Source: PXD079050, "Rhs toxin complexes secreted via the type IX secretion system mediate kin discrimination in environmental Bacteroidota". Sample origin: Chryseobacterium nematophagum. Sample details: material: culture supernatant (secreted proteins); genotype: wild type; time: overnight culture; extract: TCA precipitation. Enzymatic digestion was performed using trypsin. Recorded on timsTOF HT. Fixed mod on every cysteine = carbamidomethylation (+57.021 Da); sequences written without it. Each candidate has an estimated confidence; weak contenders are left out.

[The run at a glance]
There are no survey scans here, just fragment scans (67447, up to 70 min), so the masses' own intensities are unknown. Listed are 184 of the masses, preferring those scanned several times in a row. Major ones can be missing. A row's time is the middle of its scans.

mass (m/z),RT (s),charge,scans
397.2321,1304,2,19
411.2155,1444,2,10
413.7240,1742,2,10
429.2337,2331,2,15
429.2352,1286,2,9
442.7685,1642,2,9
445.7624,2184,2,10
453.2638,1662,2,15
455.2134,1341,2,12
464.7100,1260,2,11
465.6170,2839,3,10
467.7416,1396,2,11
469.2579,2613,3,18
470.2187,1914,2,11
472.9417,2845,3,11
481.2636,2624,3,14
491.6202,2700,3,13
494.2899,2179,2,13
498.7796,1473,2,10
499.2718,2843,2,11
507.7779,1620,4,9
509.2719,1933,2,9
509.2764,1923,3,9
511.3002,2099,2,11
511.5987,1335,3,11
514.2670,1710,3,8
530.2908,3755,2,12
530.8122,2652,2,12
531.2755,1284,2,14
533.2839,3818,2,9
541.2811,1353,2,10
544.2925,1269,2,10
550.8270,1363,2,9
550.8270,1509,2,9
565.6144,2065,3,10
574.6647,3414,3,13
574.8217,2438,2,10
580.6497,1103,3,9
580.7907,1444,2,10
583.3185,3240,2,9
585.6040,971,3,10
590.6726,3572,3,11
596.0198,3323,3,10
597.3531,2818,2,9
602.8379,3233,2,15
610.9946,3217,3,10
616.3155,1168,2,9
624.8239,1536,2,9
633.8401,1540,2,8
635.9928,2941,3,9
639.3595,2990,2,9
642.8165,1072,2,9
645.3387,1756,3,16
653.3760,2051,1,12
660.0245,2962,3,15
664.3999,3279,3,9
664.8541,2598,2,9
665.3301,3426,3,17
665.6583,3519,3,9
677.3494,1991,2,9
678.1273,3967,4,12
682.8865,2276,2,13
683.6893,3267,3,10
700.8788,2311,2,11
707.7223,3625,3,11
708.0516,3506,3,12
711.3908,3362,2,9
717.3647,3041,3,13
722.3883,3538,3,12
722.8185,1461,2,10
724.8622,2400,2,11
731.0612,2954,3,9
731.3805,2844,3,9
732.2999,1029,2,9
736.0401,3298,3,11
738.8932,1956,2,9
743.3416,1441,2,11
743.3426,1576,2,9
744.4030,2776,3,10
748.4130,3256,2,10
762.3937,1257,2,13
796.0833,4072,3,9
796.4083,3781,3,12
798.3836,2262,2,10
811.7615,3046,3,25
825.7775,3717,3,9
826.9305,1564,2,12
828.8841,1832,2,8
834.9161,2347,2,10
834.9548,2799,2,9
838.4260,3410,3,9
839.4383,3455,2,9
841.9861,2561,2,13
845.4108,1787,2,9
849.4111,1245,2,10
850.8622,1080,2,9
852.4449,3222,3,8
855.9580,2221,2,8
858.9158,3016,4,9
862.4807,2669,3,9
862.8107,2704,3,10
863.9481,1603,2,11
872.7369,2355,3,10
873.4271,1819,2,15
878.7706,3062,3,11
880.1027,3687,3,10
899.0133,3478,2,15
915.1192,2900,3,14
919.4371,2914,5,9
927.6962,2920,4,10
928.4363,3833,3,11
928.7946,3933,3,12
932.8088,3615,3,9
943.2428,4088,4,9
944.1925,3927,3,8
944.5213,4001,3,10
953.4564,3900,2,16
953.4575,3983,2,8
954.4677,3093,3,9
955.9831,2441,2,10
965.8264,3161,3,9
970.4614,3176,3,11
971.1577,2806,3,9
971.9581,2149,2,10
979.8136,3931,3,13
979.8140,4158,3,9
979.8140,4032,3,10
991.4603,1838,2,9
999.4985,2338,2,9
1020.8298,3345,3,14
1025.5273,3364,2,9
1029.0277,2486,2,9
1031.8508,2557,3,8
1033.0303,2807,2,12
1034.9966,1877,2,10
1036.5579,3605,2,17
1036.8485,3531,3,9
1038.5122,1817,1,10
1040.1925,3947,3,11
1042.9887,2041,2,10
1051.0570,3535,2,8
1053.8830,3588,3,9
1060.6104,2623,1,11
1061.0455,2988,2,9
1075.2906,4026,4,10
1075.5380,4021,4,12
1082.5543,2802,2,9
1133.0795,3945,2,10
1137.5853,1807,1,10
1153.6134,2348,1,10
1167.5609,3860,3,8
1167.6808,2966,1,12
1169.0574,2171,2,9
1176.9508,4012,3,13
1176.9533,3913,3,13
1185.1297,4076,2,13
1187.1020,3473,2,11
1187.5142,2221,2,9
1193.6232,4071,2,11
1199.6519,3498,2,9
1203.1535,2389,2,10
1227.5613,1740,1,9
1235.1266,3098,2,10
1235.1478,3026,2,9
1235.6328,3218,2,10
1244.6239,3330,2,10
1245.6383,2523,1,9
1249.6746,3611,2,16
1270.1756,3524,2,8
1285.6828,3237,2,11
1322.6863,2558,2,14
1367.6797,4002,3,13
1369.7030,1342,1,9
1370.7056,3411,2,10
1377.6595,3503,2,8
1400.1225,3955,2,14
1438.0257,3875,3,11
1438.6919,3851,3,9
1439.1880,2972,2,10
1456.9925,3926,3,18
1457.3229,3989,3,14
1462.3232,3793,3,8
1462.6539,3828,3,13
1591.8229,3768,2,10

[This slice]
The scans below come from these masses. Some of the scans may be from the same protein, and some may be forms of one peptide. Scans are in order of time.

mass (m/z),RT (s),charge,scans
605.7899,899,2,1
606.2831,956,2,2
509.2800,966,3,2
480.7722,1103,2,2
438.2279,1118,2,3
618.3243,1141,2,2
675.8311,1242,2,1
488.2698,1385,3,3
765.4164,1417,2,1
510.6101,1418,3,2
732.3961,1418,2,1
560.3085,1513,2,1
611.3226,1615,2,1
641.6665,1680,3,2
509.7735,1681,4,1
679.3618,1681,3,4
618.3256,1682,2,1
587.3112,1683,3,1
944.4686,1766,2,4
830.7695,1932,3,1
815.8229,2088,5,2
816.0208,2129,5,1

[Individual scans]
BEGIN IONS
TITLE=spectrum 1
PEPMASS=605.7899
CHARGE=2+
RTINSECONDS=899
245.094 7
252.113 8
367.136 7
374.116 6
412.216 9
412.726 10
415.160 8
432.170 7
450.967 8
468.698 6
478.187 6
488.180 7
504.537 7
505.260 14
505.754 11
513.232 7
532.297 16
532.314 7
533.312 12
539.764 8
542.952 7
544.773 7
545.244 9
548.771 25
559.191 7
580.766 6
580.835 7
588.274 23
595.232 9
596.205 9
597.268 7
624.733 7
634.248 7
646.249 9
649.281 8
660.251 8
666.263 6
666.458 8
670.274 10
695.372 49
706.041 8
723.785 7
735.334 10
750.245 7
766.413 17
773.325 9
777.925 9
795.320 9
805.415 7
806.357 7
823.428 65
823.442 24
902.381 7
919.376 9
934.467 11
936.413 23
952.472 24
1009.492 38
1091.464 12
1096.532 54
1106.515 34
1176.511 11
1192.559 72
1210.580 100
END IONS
Peptide call: NSGEGAYKEQK (very strong, 99%)
Explained peaks: y4 (532.31); y5 (695.37); y6 (766.41); y7 (823.43); y7++ (412.22); y8 (952.47); y9 (1009.49); y9++ (505.26); y10 (1096.53); y10++ (548.77); b9 (936.41); b9++ (468.70); y7-H2O (805.42); y8-H2O (934.47); y10-H2O++ (539.76); b9-NH3 (919.38); precursor-NH3++ (597.27); precursor (1210.58)

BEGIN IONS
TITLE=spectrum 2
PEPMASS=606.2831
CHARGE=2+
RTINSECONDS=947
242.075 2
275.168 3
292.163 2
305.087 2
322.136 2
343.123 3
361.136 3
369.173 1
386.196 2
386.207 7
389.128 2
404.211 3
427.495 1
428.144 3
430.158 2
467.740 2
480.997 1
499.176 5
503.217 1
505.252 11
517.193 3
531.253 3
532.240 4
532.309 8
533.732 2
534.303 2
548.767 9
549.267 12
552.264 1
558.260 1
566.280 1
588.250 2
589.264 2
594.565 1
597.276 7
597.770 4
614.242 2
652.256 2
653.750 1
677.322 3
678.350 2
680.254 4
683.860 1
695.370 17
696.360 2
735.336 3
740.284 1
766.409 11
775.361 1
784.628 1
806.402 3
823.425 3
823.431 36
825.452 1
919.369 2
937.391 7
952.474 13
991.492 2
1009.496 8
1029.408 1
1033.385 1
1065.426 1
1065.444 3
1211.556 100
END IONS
Relative to scan 1, this peptide measures about 0.99 Da heavier. Recurring here: scan 1's y4, y5, y6, y7, y8, y9, y9++ and y10++. Shifted by that mass: that scan's b9 to 937.39.
Peptide call: N(+0.98)SGEGAYKEQK (very strong, 99%)
Explained peaks: y2 (275.17); y3 (404.21); y4 (532.31); y5 (695.37); y6 (766.41); y7 (823.43); y8 (952.47); y9 (1009.50); y9++ (505.25); y10++ (548.77); b4 (389.13); b6 (517.19); b7 (680.25); b9 (937.39); b10 (1065.44); y3-H2O (386.21); y5-NH3 (678.35); y7-NH3 (806.40); y8-H2O++ (467.74); y9-H2O (991.49); b3-H2O (242.08); b5-H2O (428.14); b6-H2O (499.18); b9-H2O (919.37); a4 (361.14); a7 (652.26); precursor-H2O++ (597.28); precursor-NH3++ (597.77); precursor (1211.56); internal YK (292.16); internal YKEQ (549.27)

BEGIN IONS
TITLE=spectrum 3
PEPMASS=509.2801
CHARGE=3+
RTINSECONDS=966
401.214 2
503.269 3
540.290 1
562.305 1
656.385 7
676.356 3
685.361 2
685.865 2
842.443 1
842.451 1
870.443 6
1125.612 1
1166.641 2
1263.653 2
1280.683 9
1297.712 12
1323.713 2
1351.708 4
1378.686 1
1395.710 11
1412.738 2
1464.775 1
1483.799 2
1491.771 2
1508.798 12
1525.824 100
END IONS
Peptide call: LDNKRNEVRPER (strong, 90%)
Explained peaks: y3 (401.21); y5 (656.39); y10 (1297.71); y11 (1412.74); b7 (870.44); b9 (1125.61); b11 (1351.71); b11++ (676.36); y4-NH3 (540.29); y9-NH3 (1166.64); y10-NH3 (1280.68); y11-NH3 (1395.71); a7 (842.45); a11 (1323.71); precursor (1525.82)

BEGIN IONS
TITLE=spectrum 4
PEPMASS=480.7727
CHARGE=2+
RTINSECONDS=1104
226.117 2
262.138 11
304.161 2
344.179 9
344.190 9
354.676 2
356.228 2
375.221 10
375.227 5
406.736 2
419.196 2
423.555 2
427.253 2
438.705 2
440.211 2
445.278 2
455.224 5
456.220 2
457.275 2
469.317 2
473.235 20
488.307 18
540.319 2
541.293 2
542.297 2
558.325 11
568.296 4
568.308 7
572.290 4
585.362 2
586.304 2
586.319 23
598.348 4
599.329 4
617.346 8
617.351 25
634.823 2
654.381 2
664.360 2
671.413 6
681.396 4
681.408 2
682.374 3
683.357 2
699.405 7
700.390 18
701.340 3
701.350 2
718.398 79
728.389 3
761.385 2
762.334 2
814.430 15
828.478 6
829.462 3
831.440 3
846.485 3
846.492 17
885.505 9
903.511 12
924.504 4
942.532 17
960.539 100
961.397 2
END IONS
Peptide call: GGKTEIIDK (very strong, 99%)
Explained peaks: y2 (262.14); y3 (375.22); y4 (488.31); y5 (617.35); y6 (718.40); y7 (846.49); y8 (903.51); b4 (344.19); b5 (473.24); b6 (586.32); b7 (699.41); b8 (814.43); y6-H2O (700.39); y7-H2O (828.48); y7-NH3 (829.46); y8-H2O (885.51); b3-NH3 (226.12); b5-H2O (455.22); b6-H2O (568.31); b7-H2O (681.40); b7-NH3 (682.37); a6 (558.33); precursor (960.54); internal TEI (344.18)

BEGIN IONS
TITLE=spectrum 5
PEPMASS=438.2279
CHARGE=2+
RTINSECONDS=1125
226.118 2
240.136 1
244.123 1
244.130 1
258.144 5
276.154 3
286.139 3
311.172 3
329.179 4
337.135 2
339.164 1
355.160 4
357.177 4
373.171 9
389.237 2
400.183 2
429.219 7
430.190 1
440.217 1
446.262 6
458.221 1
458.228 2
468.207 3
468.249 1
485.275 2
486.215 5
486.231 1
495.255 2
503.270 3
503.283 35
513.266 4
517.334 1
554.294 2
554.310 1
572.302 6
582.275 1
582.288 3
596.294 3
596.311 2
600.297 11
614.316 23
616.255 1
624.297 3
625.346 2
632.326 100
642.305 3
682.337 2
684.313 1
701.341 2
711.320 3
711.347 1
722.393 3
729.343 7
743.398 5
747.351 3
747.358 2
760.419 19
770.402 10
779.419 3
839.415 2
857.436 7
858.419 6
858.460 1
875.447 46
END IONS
Peptide call: DKEGGLEK (very strong, 99%)
Explained peaks: y2 (276.15); y3 (389.24); y4 (446.26); y5 (503.28); y6 (632.33); y7 (760.42); b2 (244.13); b3 (373.17); b4 (430.19); b6 (600.30); b7 (729.34); y2-H2O (258.14); y5-H2O (485.28); y6-H2O (614.32); y7-NH3 (743.40); b2-H2O (226.12); b3-H2O (355.16); b6-H2O (582.29); b7-H2O (711.32); a6 (572.30); a7 (701.34); precursor-H2O++ (429.22); precursor (875.45); internal EGGL (357.18)

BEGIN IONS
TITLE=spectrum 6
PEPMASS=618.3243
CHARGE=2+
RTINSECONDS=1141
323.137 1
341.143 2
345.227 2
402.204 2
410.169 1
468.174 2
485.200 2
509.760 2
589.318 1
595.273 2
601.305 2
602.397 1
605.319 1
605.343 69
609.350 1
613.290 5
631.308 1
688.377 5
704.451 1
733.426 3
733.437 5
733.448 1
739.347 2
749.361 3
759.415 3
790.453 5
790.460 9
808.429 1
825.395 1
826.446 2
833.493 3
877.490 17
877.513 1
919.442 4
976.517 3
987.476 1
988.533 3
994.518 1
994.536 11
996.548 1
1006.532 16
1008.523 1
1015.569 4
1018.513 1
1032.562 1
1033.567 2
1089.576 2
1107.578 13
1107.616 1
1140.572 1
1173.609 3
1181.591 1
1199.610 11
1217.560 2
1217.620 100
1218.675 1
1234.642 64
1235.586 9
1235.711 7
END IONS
Peptide call: QTESGKPYIGR (very strong, 99%)
Explained peaks: y3 (345.23); y5 (605.34); y6 (733.44); y7 (790.46); y8 (877.49); y9 (1006.53); y10 (1107.58); b6 (631.31); y9-H2O (988.53); y10-H2O (1089.58); b3-H2O (341.14); b5-H2O (485.20); b6-H2O (613.29); b9-NH3 (987.48)

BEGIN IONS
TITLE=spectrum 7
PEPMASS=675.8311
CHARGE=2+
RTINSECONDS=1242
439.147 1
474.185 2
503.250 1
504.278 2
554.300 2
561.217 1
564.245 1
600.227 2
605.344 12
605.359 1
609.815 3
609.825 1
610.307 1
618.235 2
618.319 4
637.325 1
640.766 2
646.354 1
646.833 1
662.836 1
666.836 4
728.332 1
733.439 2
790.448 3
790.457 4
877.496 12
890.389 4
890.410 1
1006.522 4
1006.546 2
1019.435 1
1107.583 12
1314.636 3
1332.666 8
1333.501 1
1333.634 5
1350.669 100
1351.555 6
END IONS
Against scan 6, the neutral mass is about 115.01 Da heavier. The peaks in common include that scan's y5, y6, y7, y8, y9 and y10.
Peptide call: DQTESGKPYIGR (very strong, 99%)
Explained peaks: y5 (605.34); y6 (733.44); y7 (790.46); y8 (877.50); y9 (1006.52); y10 (1107.58); y10++ (554.30); y11++ (618.32); b4 (474.19); b5 (561.22); b6 (618.24); y11-NH3++ (609.82); b6-H2O (600.23); b7-H2O (728.33); precursor-H2O++ (666.84); precursor (1350.67)

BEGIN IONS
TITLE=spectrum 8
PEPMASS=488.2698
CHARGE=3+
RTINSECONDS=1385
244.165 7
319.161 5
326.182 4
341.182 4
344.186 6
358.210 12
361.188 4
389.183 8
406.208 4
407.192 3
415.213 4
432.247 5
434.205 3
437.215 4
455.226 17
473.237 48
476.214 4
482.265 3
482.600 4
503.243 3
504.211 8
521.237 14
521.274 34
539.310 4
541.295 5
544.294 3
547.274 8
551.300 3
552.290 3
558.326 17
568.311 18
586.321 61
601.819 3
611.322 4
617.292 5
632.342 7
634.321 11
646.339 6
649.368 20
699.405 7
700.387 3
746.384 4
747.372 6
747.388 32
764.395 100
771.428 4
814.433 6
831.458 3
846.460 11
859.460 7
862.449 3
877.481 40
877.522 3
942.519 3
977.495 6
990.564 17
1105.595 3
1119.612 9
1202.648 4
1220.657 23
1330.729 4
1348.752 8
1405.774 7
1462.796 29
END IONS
Against scan 4, the neutral mass is about 502.26 Da heavier. Recurring here: that scan's b5, b6, b7 and b8. Shifted by that mass: scan 4's y2 to 764.40 (y6 here), y3 to 877.48 (y7 here), y4 to 990.56 (y8 here), y5 to 1119.61 (y9 here), y6 to 1220.66 (y10 here).
Peptide call: GGKTEIIDKYNPK (very strong, 99%)
Explained peaks: y2 (244.17); y3 (358.21); y4 (521.27); y5 (649.37); y6 (764.40); y7 (877.48); y8 (990.56); y9 (1119.61); y10 (1220.66); y11 (1348.75); y12 (1405.77); b5 (473.24); b6 (586.32); b7 (699.41); b8 (814.43); b10 (1105.60); y3-NH3 (341.18); y5-NH3 (632.34); y6-H2O (746.38); y6-NH3 (747.37); y9-H2O++ (551.30); y10-H2O (1202.65); y11-H2O (1330.73); b4-H2O (326.18); b5-H2O (455.23); b6-H2O (568.31); b10-H2O++ (544.29); a6 (558.33); precursor-H2O+++ (482.27); precursor (1462.80); internal TEI (344.19); internal KYN (406.21); internal DKY (407.19); internal DKYN (521.24); precursor-H2O+++ 13C (482.60)

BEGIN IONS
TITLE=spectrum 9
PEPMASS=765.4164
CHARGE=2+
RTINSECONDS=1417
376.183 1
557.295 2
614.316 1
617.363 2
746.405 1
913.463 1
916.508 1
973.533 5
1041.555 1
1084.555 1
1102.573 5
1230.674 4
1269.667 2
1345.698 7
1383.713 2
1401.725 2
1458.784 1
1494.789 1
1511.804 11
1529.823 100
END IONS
Peptide call: AIDKEGGLEKLDNK (very strong, 99%)
Explained peaks: y3 (376.18); y5 (617.36); y6 (746.41); y8 (916.51); y9 (973.53); y10 (1102.57); y11 (1230.67); y12 (1345.70); y13 (1458.78); b5 (557.30); b6 (614.32); b9 (913.46); b10 (1041.56); b12 (1269.67); b13 (1383.71); y10-H2O (1084.56); precursor (1529.82)

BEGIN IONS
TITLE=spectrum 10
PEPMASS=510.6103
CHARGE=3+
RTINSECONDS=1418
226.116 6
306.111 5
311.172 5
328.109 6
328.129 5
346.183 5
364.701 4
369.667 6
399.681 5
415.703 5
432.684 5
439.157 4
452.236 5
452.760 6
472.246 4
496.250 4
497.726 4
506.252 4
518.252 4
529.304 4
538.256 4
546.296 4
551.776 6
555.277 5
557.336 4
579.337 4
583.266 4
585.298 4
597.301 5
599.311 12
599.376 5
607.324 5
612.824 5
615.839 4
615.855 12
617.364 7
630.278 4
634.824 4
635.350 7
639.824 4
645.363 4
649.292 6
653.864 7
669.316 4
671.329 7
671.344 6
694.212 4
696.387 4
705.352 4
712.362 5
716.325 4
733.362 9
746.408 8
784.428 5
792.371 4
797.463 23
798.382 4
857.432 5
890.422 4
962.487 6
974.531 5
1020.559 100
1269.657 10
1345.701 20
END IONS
Same neutral mass as scan 9, at another charge and at about the same time. Recurring here: scan 9's b12, y5, y6 and y12.
Peptide call: AIDKEGGLEKLDNK (strong, 90%)
Explained peaks: y5 (617.36); y6 (746.41); y11++ (615.84); y12 (1345.70); b7 (671.33); b8 (784.43); b12 (1269.66); b12++ (635.35); y4-NH3 (472.25); y6-H2O++ (364.70); y11-NH3++ (607.32)

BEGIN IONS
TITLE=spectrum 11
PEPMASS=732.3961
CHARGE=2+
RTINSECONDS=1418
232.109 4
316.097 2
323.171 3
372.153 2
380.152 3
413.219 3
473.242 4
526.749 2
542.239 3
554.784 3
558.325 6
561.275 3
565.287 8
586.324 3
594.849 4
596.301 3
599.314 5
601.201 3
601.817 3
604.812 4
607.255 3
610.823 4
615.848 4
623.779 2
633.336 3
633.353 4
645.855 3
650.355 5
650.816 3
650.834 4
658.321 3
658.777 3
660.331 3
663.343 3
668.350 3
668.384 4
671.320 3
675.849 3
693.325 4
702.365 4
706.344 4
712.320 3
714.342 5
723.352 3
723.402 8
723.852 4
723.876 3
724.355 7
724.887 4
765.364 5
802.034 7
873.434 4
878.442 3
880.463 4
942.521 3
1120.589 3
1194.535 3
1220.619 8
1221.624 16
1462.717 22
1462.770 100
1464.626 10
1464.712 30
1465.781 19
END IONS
Compared with scan 8, the neutral mass is about 0.99 Da heavier. Recurring here: scan 8's b5 and b6. Shifted by that mass: scan 8's y5 to 650.36, y9 to 1120.59, y10 to 1221.62.
Peptide call: GGKTEIIDKYN(+0.98)PK (moderate, 65%); or other (very weak, 35%)
Explained peaks: y5 (650.36); y6 (765.36); y9 (1120.59); y10 (1221.62); b5 (473.24); b6 (586.32); b9 (942.52); b11 (1220.62); b11++ (610.82); y5-NH3 (633.34); b11-H2O++ (601.82); b12-NH3++ (650.82); a6 (558.33); precursor-NH3++ (723.88)

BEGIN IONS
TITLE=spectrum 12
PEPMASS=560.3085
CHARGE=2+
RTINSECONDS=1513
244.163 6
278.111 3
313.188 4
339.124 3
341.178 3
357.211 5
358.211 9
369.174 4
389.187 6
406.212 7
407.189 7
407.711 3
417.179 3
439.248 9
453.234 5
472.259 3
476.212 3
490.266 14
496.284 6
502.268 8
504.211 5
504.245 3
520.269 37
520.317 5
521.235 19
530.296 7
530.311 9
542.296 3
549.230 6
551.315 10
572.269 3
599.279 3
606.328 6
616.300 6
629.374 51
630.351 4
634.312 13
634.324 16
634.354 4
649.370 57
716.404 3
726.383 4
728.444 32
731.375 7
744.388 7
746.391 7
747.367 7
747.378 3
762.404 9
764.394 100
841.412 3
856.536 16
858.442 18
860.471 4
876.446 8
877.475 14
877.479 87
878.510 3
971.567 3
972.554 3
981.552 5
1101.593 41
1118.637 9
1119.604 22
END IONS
Against scan 8, the neutral mass is about 343.19 Da lighter. Recurring here: scan 8's y2, y3, y5, y6 and y7. Shifted by that mass: scan 8's b10 to 762.40 (b6 here).
Peptide call: EIIDKYNPK (very strong, 99%)
Explained peaks: y2 (244.16); y3 (358.21); y5 (649.37); y6 (764.39); y7 (877.48); y7++ (439.25); b6 (762.40); b7 (876.45); y3-NH3 (341.18); y4-NH3 (504.25); y6-H2O (746.39); y6-NH3 (747.37); y8-H2O (972.55); b4-H2O (453.23); b6-H2O (744.39); b7-H2O (858.44); precursor (1119.60); internal IDK (357.21); internal KYN (406.21); internal DKYN (521.24)

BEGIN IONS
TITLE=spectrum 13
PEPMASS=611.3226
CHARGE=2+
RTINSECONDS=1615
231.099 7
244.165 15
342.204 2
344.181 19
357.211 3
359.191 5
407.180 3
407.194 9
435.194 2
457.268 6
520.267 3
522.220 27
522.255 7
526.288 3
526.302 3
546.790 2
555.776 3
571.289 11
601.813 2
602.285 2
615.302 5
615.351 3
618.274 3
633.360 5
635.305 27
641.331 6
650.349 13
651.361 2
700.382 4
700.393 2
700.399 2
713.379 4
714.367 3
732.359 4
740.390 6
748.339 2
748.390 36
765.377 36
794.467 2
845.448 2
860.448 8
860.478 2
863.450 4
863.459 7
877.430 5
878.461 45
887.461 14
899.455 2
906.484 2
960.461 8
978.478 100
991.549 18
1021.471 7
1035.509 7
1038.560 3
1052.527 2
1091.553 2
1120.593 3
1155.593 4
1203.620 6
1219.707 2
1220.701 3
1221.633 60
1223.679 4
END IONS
Peptide call: TEIIDKYN(+0.98)PK (very strong, 99%)
Explained peaks: y2 (244.17); y3 (359.19); y4 (522.26); y5 (650.35); y6 (765.38); y7 (878.46); y8 (991.55); y9 (1120.59); b2 (231.10); b3 (344.18); b4 (457.27); b6 (700.38); b7 (863.45); b8 (978.48); y7-H2O (860.45); b7-H2O (845.45); b8-H2O (960.46); precursor (1221.63); internal IID (342.20); internal IDK (357.21); internal DKY (407.19); internal DKYN(+0.98) (522.22)

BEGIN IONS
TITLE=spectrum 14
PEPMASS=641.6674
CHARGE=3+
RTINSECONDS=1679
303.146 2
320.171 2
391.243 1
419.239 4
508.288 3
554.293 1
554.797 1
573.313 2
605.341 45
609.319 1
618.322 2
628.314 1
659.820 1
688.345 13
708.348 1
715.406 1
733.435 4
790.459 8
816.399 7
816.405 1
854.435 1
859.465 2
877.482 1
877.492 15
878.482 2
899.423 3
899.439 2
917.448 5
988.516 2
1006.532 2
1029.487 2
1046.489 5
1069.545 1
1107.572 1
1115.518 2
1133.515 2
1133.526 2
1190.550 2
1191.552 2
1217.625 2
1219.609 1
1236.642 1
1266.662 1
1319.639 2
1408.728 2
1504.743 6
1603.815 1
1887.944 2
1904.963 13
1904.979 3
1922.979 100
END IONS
Against scan 7, this peptide measures about 572.33 Da heavier. Shared peaks include scan 7's y5, y6, y7, y8, y9, y10, y10++ and y11++. Shifted by that mass: scan 7's b5 to 1133.53 (b10 here), b6 to 1190.55 (b11 here).
Peptide call: YRVPGDQTESGKPYIGR (very strong, 99%)
Explained peaks: y4 (508.29); y5 (605.34); y6 (733.44); y7 (790.46); y8 (877.49); y9 (1006.53); y10 (1107.57); y10++ (554.29); y11++ (618.32); y14 (1504.74); y15 (1603.82); b2 (320.17); b3 (419.24); b5 (573.31); b6 (688.35); b7 (816.40); b8 (917.45); b9 (1046.49); b10 (1133.53); b11 (1190.55); b12++ (659.82); b13++ (708.35); y9-H2O (988.52); y11-H2O (1217.63); y11-H2O++ (609.32); b2-NH3 (303.15); b8-H2O (899.44); b10-H2O (1115.52); a3 (391.24); precursor (1922.98); y10++ 13C (554.80); b11 13C (1191.55)

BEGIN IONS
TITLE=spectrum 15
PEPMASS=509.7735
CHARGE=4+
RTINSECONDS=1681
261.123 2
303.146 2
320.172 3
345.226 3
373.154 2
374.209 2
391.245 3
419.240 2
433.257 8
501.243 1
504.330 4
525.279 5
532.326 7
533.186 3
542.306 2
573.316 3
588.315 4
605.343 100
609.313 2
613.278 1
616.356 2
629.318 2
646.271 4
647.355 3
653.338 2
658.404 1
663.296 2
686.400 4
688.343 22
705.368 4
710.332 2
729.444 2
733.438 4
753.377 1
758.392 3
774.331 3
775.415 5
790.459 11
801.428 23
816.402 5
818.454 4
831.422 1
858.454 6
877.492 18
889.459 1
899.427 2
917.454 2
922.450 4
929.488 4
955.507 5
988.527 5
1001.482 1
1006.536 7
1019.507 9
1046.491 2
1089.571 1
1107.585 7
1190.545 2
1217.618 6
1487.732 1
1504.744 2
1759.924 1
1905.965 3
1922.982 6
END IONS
Compared with scan 14, the neutral mass is about 113.08 Da heavier. Shared peaks include scan 14's y5, y6, y7, y8, y9, y10 and y14. Shifted by that mass: that scan's b2 to 433.26 (b3 here), b3 to 532.33 (b4 here), b5 to 686.40 (b6 here), b6 to 801.43 (b7 here), b7 to 929.49 (b8 here).
Peptide call: IYRVPGDQTESGKPYIGR (very strong, 99%)
Explained peaks: y3 (345.23); y5 (605.34); y6 (733.44); y7 (790.46); y8 (877.49); y9 (1006.54); y10 (1107.59); y14 (1504.74); y16 (1759.92); y17 (1922.98); b3 (433.26); b4 (532.33); b6 (686.40); b7 (801.43); b8 (929.49); y5-NH3 (588.32); y9-H2O (988.53); y10-H2O (1089.57); y11-H2O++ (609.31); y17-NH3 (1905.97); a4 (504.33); a6 (658.40); internal PY (261.12); internal YR (320.17); internal PYI (374.21); internal YRV (419.24)

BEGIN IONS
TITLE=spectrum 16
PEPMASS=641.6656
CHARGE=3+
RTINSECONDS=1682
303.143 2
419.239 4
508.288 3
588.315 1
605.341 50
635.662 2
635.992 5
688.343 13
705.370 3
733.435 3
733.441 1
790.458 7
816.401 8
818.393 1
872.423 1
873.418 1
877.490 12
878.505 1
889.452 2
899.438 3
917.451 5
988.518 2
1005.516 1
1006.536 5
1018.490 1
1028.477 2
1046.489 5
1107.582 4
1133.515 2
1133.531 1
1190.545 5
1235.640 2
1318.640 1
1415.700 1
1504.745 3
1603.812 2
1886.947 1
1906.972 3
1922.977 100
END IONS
Same precursor as scan 14 and at about the same time. Recurring here: scan 14's y5, y6, y7, y8, y9, y10, y14 and y15.
Peptide call: YRVPGDQTESGKPYIGR (very strong, 99%)
Explained peaks: y4 (508.29); y5 (605.34); y6 (733.44); y7 (790.46); y8 (877.49); y9 (1006.54); y10 (1107.58); y11 (1235.64); y14 (1504.75); y15 (1603.81); b3 (419.24); b6 (688.34); b7 (816.40); b8 (917.45); b9 (1046.49); b10 (1133.52); b11 (1190.55); b12 (1318.64); b13 (1415.70); y5-NH3 (588.32); y9-H2O (988.52); b2-NH3 (303.14); b8-H2O (899.44); b9-H2O (1028.48); a8 (889.45); a9 (1018.49); precursor-H2O+++ (635.66); precursor-NH3+++ (635.99); precursor (1922.98)

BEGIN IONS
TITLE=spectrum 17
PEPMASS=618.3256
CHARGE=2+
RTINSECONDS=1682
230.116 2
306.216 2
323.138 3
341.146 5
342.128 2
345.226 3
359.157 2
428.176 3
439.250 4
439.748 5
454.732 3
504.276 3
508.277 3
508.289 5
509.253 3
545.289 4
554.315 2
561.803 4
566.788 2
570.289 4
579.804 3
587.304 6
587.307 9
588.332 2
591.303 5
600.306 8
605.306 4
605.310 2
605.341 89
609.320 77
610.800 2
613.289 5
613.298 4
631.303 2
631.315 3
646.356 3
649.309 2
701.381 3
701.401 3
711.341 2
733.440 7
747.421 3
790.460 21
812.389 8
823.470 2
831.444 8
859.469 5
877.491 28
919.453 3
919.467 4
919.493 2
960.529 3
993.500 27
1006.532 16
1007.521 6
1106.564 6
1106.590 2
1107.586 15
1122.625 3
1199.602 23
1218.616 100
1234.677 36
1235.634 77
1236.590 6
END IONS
The same precursor as scan 6, but 9 min later. Shared peaks include scan 6's b6, y3, y5, y6, y7, y8, y9 and y10.
Peptide call: QTESGKPYIGR (very strong, 99%)
Explained peaks: y3 (345.23); y4 (508.29); y5 (605.34); y6 (733.44); y7 (790.46); y8 (877.49); y8++ (439.25); y9 (1006.53); y10 (1107.59); b2 (230.12); b3 (359.16); b6 (631.30); y10-H2O++ (545.29); b3-H2O (341.15); b3-NH3 (342.13); b4-H2O (428.18); b6-H2O (613.30); b7-NH3 (711.34); precursor-H2O++ (609.32); precursor (1235.63); y8++ 13C (439.75)

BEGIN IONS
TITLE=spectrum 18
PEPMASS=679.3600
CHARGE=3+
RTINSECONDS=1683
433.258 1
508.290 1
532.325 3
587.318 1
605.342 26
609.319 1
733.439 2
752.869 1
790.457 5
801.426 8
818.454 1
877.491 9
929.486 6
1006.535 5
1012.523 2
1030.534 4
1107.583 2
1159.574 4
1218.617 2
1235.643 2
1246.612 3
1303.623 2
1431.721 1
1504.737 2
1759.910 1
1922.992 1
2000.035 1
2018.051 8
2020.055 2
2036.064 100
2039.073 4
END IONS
The same neutral mass as scan 15, in a different charge state and at about the same time. Shared peaks include scan 15's y6, y7, y8, y9, y10, y14, y16 and y17.
Peptide call: IYRVPGDQTESGKPYIGR (very strong, 99%)
Explained peaks: y4 (508.29); y5 (605.34); y6 (733.44); y7 (790.46); y8 (877.49); y9 (1006.54); y10 (1107.58); y11 (1235.64); y14 (1504.74); y14++ (752.87); y16 (1759.91); y17 (1922.99); b3 (433.26); b4 (532.33); b7 (801.43); b8 (929.49); b9 (1030.53); b10 (1159.57); b11 (1246.61); b12 (1303.62); b13 (1431.72); y11-NH3 (1218.62); y11-H2O++ (609.32); b9-H2O (1012.52); precursor (2036.06)

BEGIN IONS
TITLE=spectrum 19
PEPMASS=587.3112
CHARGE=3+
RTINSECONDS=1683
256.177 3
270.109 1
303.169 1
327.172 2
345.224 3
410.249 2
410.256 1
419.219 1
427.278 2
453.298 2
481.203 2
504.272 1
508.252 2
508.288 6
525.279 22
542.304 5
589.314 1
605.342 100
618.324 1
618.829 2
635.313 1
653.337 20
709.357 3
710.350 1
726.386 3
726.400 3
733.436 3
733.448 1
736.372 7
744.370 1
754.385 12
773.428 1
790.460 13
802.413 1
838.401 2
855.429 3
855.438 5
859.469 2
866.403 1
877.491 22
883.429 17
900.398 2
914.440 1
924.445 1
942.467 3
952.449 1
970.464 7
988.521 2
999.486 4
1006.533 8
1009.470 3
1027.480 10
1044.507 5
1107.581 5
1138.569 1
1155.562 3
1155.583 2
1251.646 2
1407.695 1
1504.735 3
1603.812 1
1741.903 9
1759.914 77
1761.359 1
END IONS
Against scan 16, this peptide measures about 163.06 Da lighter. The peaks in common include that scan's y5, y6, y7, y8, y9, y10, y14 and y15. Moved by the same mass: that scan's b3 to 256.18 (b2 here), b6 to 525.28 (b5 here), b7 to 653.34 (b6 here), b8 to 754.39 (b7 here), b9 to 883.43 (b8 here).
Peptide call: RVPGDQTESGKPYIGR (very strong, 99%)
Explained peaks: y3 (345.22); y4 (508.29); y5 (605.34); y6 (733.44); y7 (790.46); y8 (877.49); y9 (1006.53); y10 (1107.58); y11++ (618.32); y13 (1407.70); y14 (1504.74); y15 (1603.81); y15++ (802.41); b2 (256.18); b4 (410.25); b5 (525.28); b6 (653.34); b6++ (327.17); b7 (754.39); b8 (883.43); b9 (970.46); b10 (1027.48); b11 (1155.58); y7-NH3 (773.43); y9-H2O (988.52); b5-NH3 (508.25); b7-H2O (736.37); b8-NH3 (866.40); b9-H2O (952.45); b10-H2O (1009.47); a7 (726.39); a8 (855.43); a9 (942.47); a10 (999.49); precursor (1759.91); internal PGD (270.11)

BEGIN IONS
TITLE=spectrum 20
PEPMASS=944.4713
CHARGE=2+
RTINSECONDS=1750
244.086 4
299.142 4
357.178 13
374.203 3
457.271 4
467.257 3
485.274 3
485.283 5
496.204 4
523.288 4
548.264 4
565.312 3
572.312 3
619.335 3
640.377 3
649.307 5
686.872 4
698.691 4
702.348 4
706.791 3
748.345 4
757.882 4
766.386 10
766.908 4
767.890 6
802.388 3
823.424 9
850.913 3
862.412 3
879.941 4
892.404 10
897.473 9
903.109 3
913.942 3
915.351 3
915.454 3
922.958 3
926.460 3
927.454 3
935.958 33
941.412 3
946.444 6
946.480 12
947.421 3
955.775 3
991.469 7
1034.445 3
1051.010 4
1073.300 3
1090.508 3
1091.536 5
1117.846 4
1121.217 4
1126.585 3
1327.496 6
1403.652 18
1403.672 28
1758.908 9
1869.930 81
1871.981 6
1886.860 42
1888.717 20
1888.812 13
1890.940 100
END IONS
Peptide call: ENIKPESVVENTNETGK (moderate, 80%); or other (very weak, 20%)
Explained peaks: y5 (548.26); y6 (649.31); y8 (892.40); y9 (991.47); y13 (1403.67); y13++ (702.35); y14++ (766.39); y16 (1758.91); y16++ (879.94); b3 (357.18); b4 (485.27); b8 (897.47); y14-NH3++ (757.88); b4-H2O (467.26); b16-H2O++ (862.41); precursor-NH3++ (935.96)

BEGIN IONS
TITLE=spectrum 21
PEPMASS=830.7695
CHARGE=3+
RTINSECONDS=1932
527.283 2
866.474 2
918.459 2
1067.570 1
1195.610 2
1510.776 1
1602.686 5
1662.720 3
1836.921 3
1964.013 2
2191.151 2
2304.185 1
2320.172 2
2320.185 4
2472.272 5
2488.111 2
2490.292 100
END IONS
Peptide call: AVENIKPESVVENTNETGKIYR (strong, 90%)
Explained peaks: y7 (866.47); y10 (1195.61); y16++ (918.46); y17 (1964.01); y19 (2191.15); y20 (2320.17); b5 (527.28); b10 (1067.57); b14 (1510.78); precursor (2490.29)

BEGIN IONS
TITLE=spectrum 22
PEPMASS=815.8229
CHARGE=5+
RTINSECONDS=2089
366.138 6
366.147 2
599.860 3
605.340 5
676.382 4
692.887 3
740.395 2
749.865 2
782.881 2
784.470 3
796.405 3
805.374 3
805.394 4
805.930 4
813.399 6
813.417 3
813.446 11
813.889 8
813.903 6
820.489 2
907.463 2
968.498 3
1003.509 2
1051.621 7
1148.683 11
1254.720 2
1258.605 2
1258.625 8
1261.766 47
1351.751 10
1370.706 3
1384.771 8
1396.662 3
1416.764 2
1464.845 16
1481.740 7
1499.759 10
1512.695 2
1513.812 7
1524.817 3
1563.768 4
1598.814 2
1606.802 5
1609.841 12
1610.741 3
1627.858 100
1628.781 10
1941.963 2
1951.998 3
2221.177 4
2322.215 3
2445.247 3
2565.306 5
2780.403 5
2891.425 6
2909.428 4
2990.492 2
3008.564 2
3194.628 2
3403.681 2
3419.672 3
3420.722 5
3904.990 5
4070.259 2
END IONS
Peptide call: AVENIKPESVVENTNETGKIYRVPGDQTESGKPYIGR (strong, 90%)
Explained peaks: y5 (605.34); y20 (2221.18); y21 (2322.22); y23 (2565.31); y25 (2780.40); y26 (2909.43); y27 (3008.56); y27+++ (1003.51); y29 (3194.63); y31 (3420.72); y35 (3904.99); b9 (968.50); y26-H2O (2891.43); y27-H2O (2990.49); y31-NH3 (3403.68); b15-H2O (1606.80); b36-H2O++ (1941.96)

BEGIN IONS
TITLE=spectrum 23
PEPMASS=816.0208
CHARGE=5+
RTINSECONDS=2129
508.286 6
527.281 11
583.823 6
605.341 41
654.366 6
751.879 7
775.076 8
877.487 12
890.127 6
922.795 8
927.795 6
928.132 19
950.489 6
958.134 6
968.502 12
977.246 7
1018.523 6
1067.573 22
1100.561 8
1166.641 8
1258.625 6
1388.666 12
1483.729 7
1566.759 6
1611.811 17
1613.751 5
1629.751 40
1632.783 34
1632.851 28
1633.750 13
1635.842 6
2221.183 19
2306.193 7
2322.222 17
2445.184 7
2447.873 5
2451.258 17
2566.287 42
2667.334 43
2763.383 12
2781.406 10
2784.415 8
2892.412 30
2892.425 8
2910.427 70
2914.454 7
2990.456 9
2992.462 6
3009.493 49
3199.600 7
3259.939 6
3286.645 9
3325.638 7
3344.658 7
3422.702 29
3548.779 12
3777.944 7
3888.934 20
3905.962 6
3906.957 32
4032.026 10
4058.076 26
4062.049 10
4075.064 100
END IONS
Compared with scan 22, the neutral mass is about 0.99 Da heavier. Recurring here: that scan's b9, y5, y20 and y21. Shifted by that mass: that scan's y23 to 2566.29, y25 to 2781.41, y26 to 2910.43, y27 to 3009.49, y35 to 3905.96.
Peptide call: AVENIKPESVVENTN(+0.98)ETGKIYRVPGDQTESGKPYIGR (moderate, 70%); or AVENIKPESVVEN(+0.98)TNETGKIYRVPGDQTESGKPYIGR (very weak, 15%); or other (very weak, 15%)
The peaks do not settle the modification site.
Explained peaks under the best match: y4 (508.29); y5 (605.34); y8 (877.49); y18++ (1018.52); y20 (2221.18); y21 (2322.22); y22 (2451.26); y23 (2566.29); y24 (2667.33); y25 (2781.41); y25+++ (927.80); y26 (2910.43); y27 (3009.49); y35 (3905.96); b5 (527.28); b9 (968.50); b10 (1067.57); b11 (1166.64); b11++ (583.82); b29 (3199.60); y25-H2O (2763.38); y26-H2O (2892.41); y27-NH3 (2992.46); y35-NH3 (3888.93); b9-H2O (950.49); b31-H2O (3325.64); y25+++ 13C (928.13)

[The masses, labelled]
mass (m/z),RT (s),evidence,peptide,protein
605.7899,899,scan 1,NSGEGAYKEQK,RHS repeat-associated core domain-containing protein (A0A3M7L9P9)
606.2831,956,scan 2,N(+0.98)SGEGAYKEQK,RHS repeat-associated core domain-containing protein (A0A3M7L9P9)
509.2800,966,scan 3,LDNKRNEVRPER,RHS repeat-associated core domain-containing protein (A0A3M7L9P9)
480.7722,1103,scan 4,GGKTEIIDK,RHS repeat-associated core domain-containing protein (A0A3M7L9P9)
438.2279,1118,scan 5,DKEGGLEK,RHS repeat-associated core domain-containing protein (A0A3M7L9P9)
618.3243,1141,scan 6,QTESGKPYIGR,RHS repeat-associated core domain-containing protein (A0A3M7L9P9)
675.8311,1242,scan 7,DQTESGKPYIGR,RHS repeat-associated core domain-containing protein (A0A3M7L9P9)
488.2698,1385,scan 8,GGKTEIIDKYNPK,RHS repeat-associated core domain-containing protein (A0A3M7L9P9)
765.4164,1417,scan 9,AIDKEGGLEKLDNK,RHS repeat-associated core domain-containing protein (A0A3M7L9P9)
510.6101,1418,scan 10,AIDKEGGLEKLDNK,RHS repeat-associated core domain-containing protein (A0A3M7L9P9)
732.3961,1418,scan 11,GGKTEIIDKYN(+0.98)PK (uncertain),"RHS repeat-associated core domain-containing protein (A0A3M7L9P9), if the peptide is right"
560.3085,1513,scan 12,EIIDKYNPK,RHS repeat-associated core domain-containing protein (A0A3M7L9P9)
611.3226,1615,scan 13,TEIIDKYN(+0.98)PK,RHS repeat-associated core domain-containing protein (A0A3M7L9P9)
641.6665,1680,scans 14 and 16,YRVPGDQTESGKPYIGR,RHS repeat-associated core domain-containing protein (A0A3M7L9P9)
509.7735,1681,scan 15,IYRVPGDQTESGKPYIGR,RHS repeat-associated core domain-containing protein (A0A3M7L9P9)
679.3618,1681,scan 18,IYRVPGDQTESGKPYIGR,RHS repeat-associated core domain-containing protein (A0A3M7L9P9)
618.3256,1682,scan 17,QTESGKPYIGR,RHS repeat-associated core domain-containing protein (A0A3M7L9P9)
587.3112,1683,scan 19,RVPGDQTESGKPYIGR,RHS repeat-associated core domain-containing protein (A0A3M7L9P9)
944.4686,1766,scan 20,ENIKPESVVENTNETGK (uncertain),"RHS repeat-associated core domain-containing protein (A0A3M7L9P9), if the peptide is right"
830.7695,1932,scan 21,AVENIKPESVVENTNETGKIYR,RHS repeat-associated core domain-containing protein (A0A3M7L9P9)
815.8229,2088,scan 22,AVENIKPESVVENTNETGKIYRVPGDQTESGKPYIGR,RHS repeat-associated core domain-containing protein (A0A3M7L9P9)
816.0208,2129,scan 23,AVENIKPESVVENTN(+0.98)ETGKIYRVPGDQTESGKPYIGR (site uncertain),RHS repeat-associated core domain-containing protein (A0A3M7L9P9)

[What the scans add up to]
- Scans 1, 2, 3, 4, 5, 6, 7, 8, 9, 10, 12, 13, 14, 15, 16, 17, 18, 19, 21, 22 and 23: 15 peptides of RHS repeat-associated core domain-containing protein (D1632_15395, A0A3M7L9P9). These scans cover residues 982-1018 and 1038-1083 of its 1097 residues. Scans 11 and 20 may belong here too.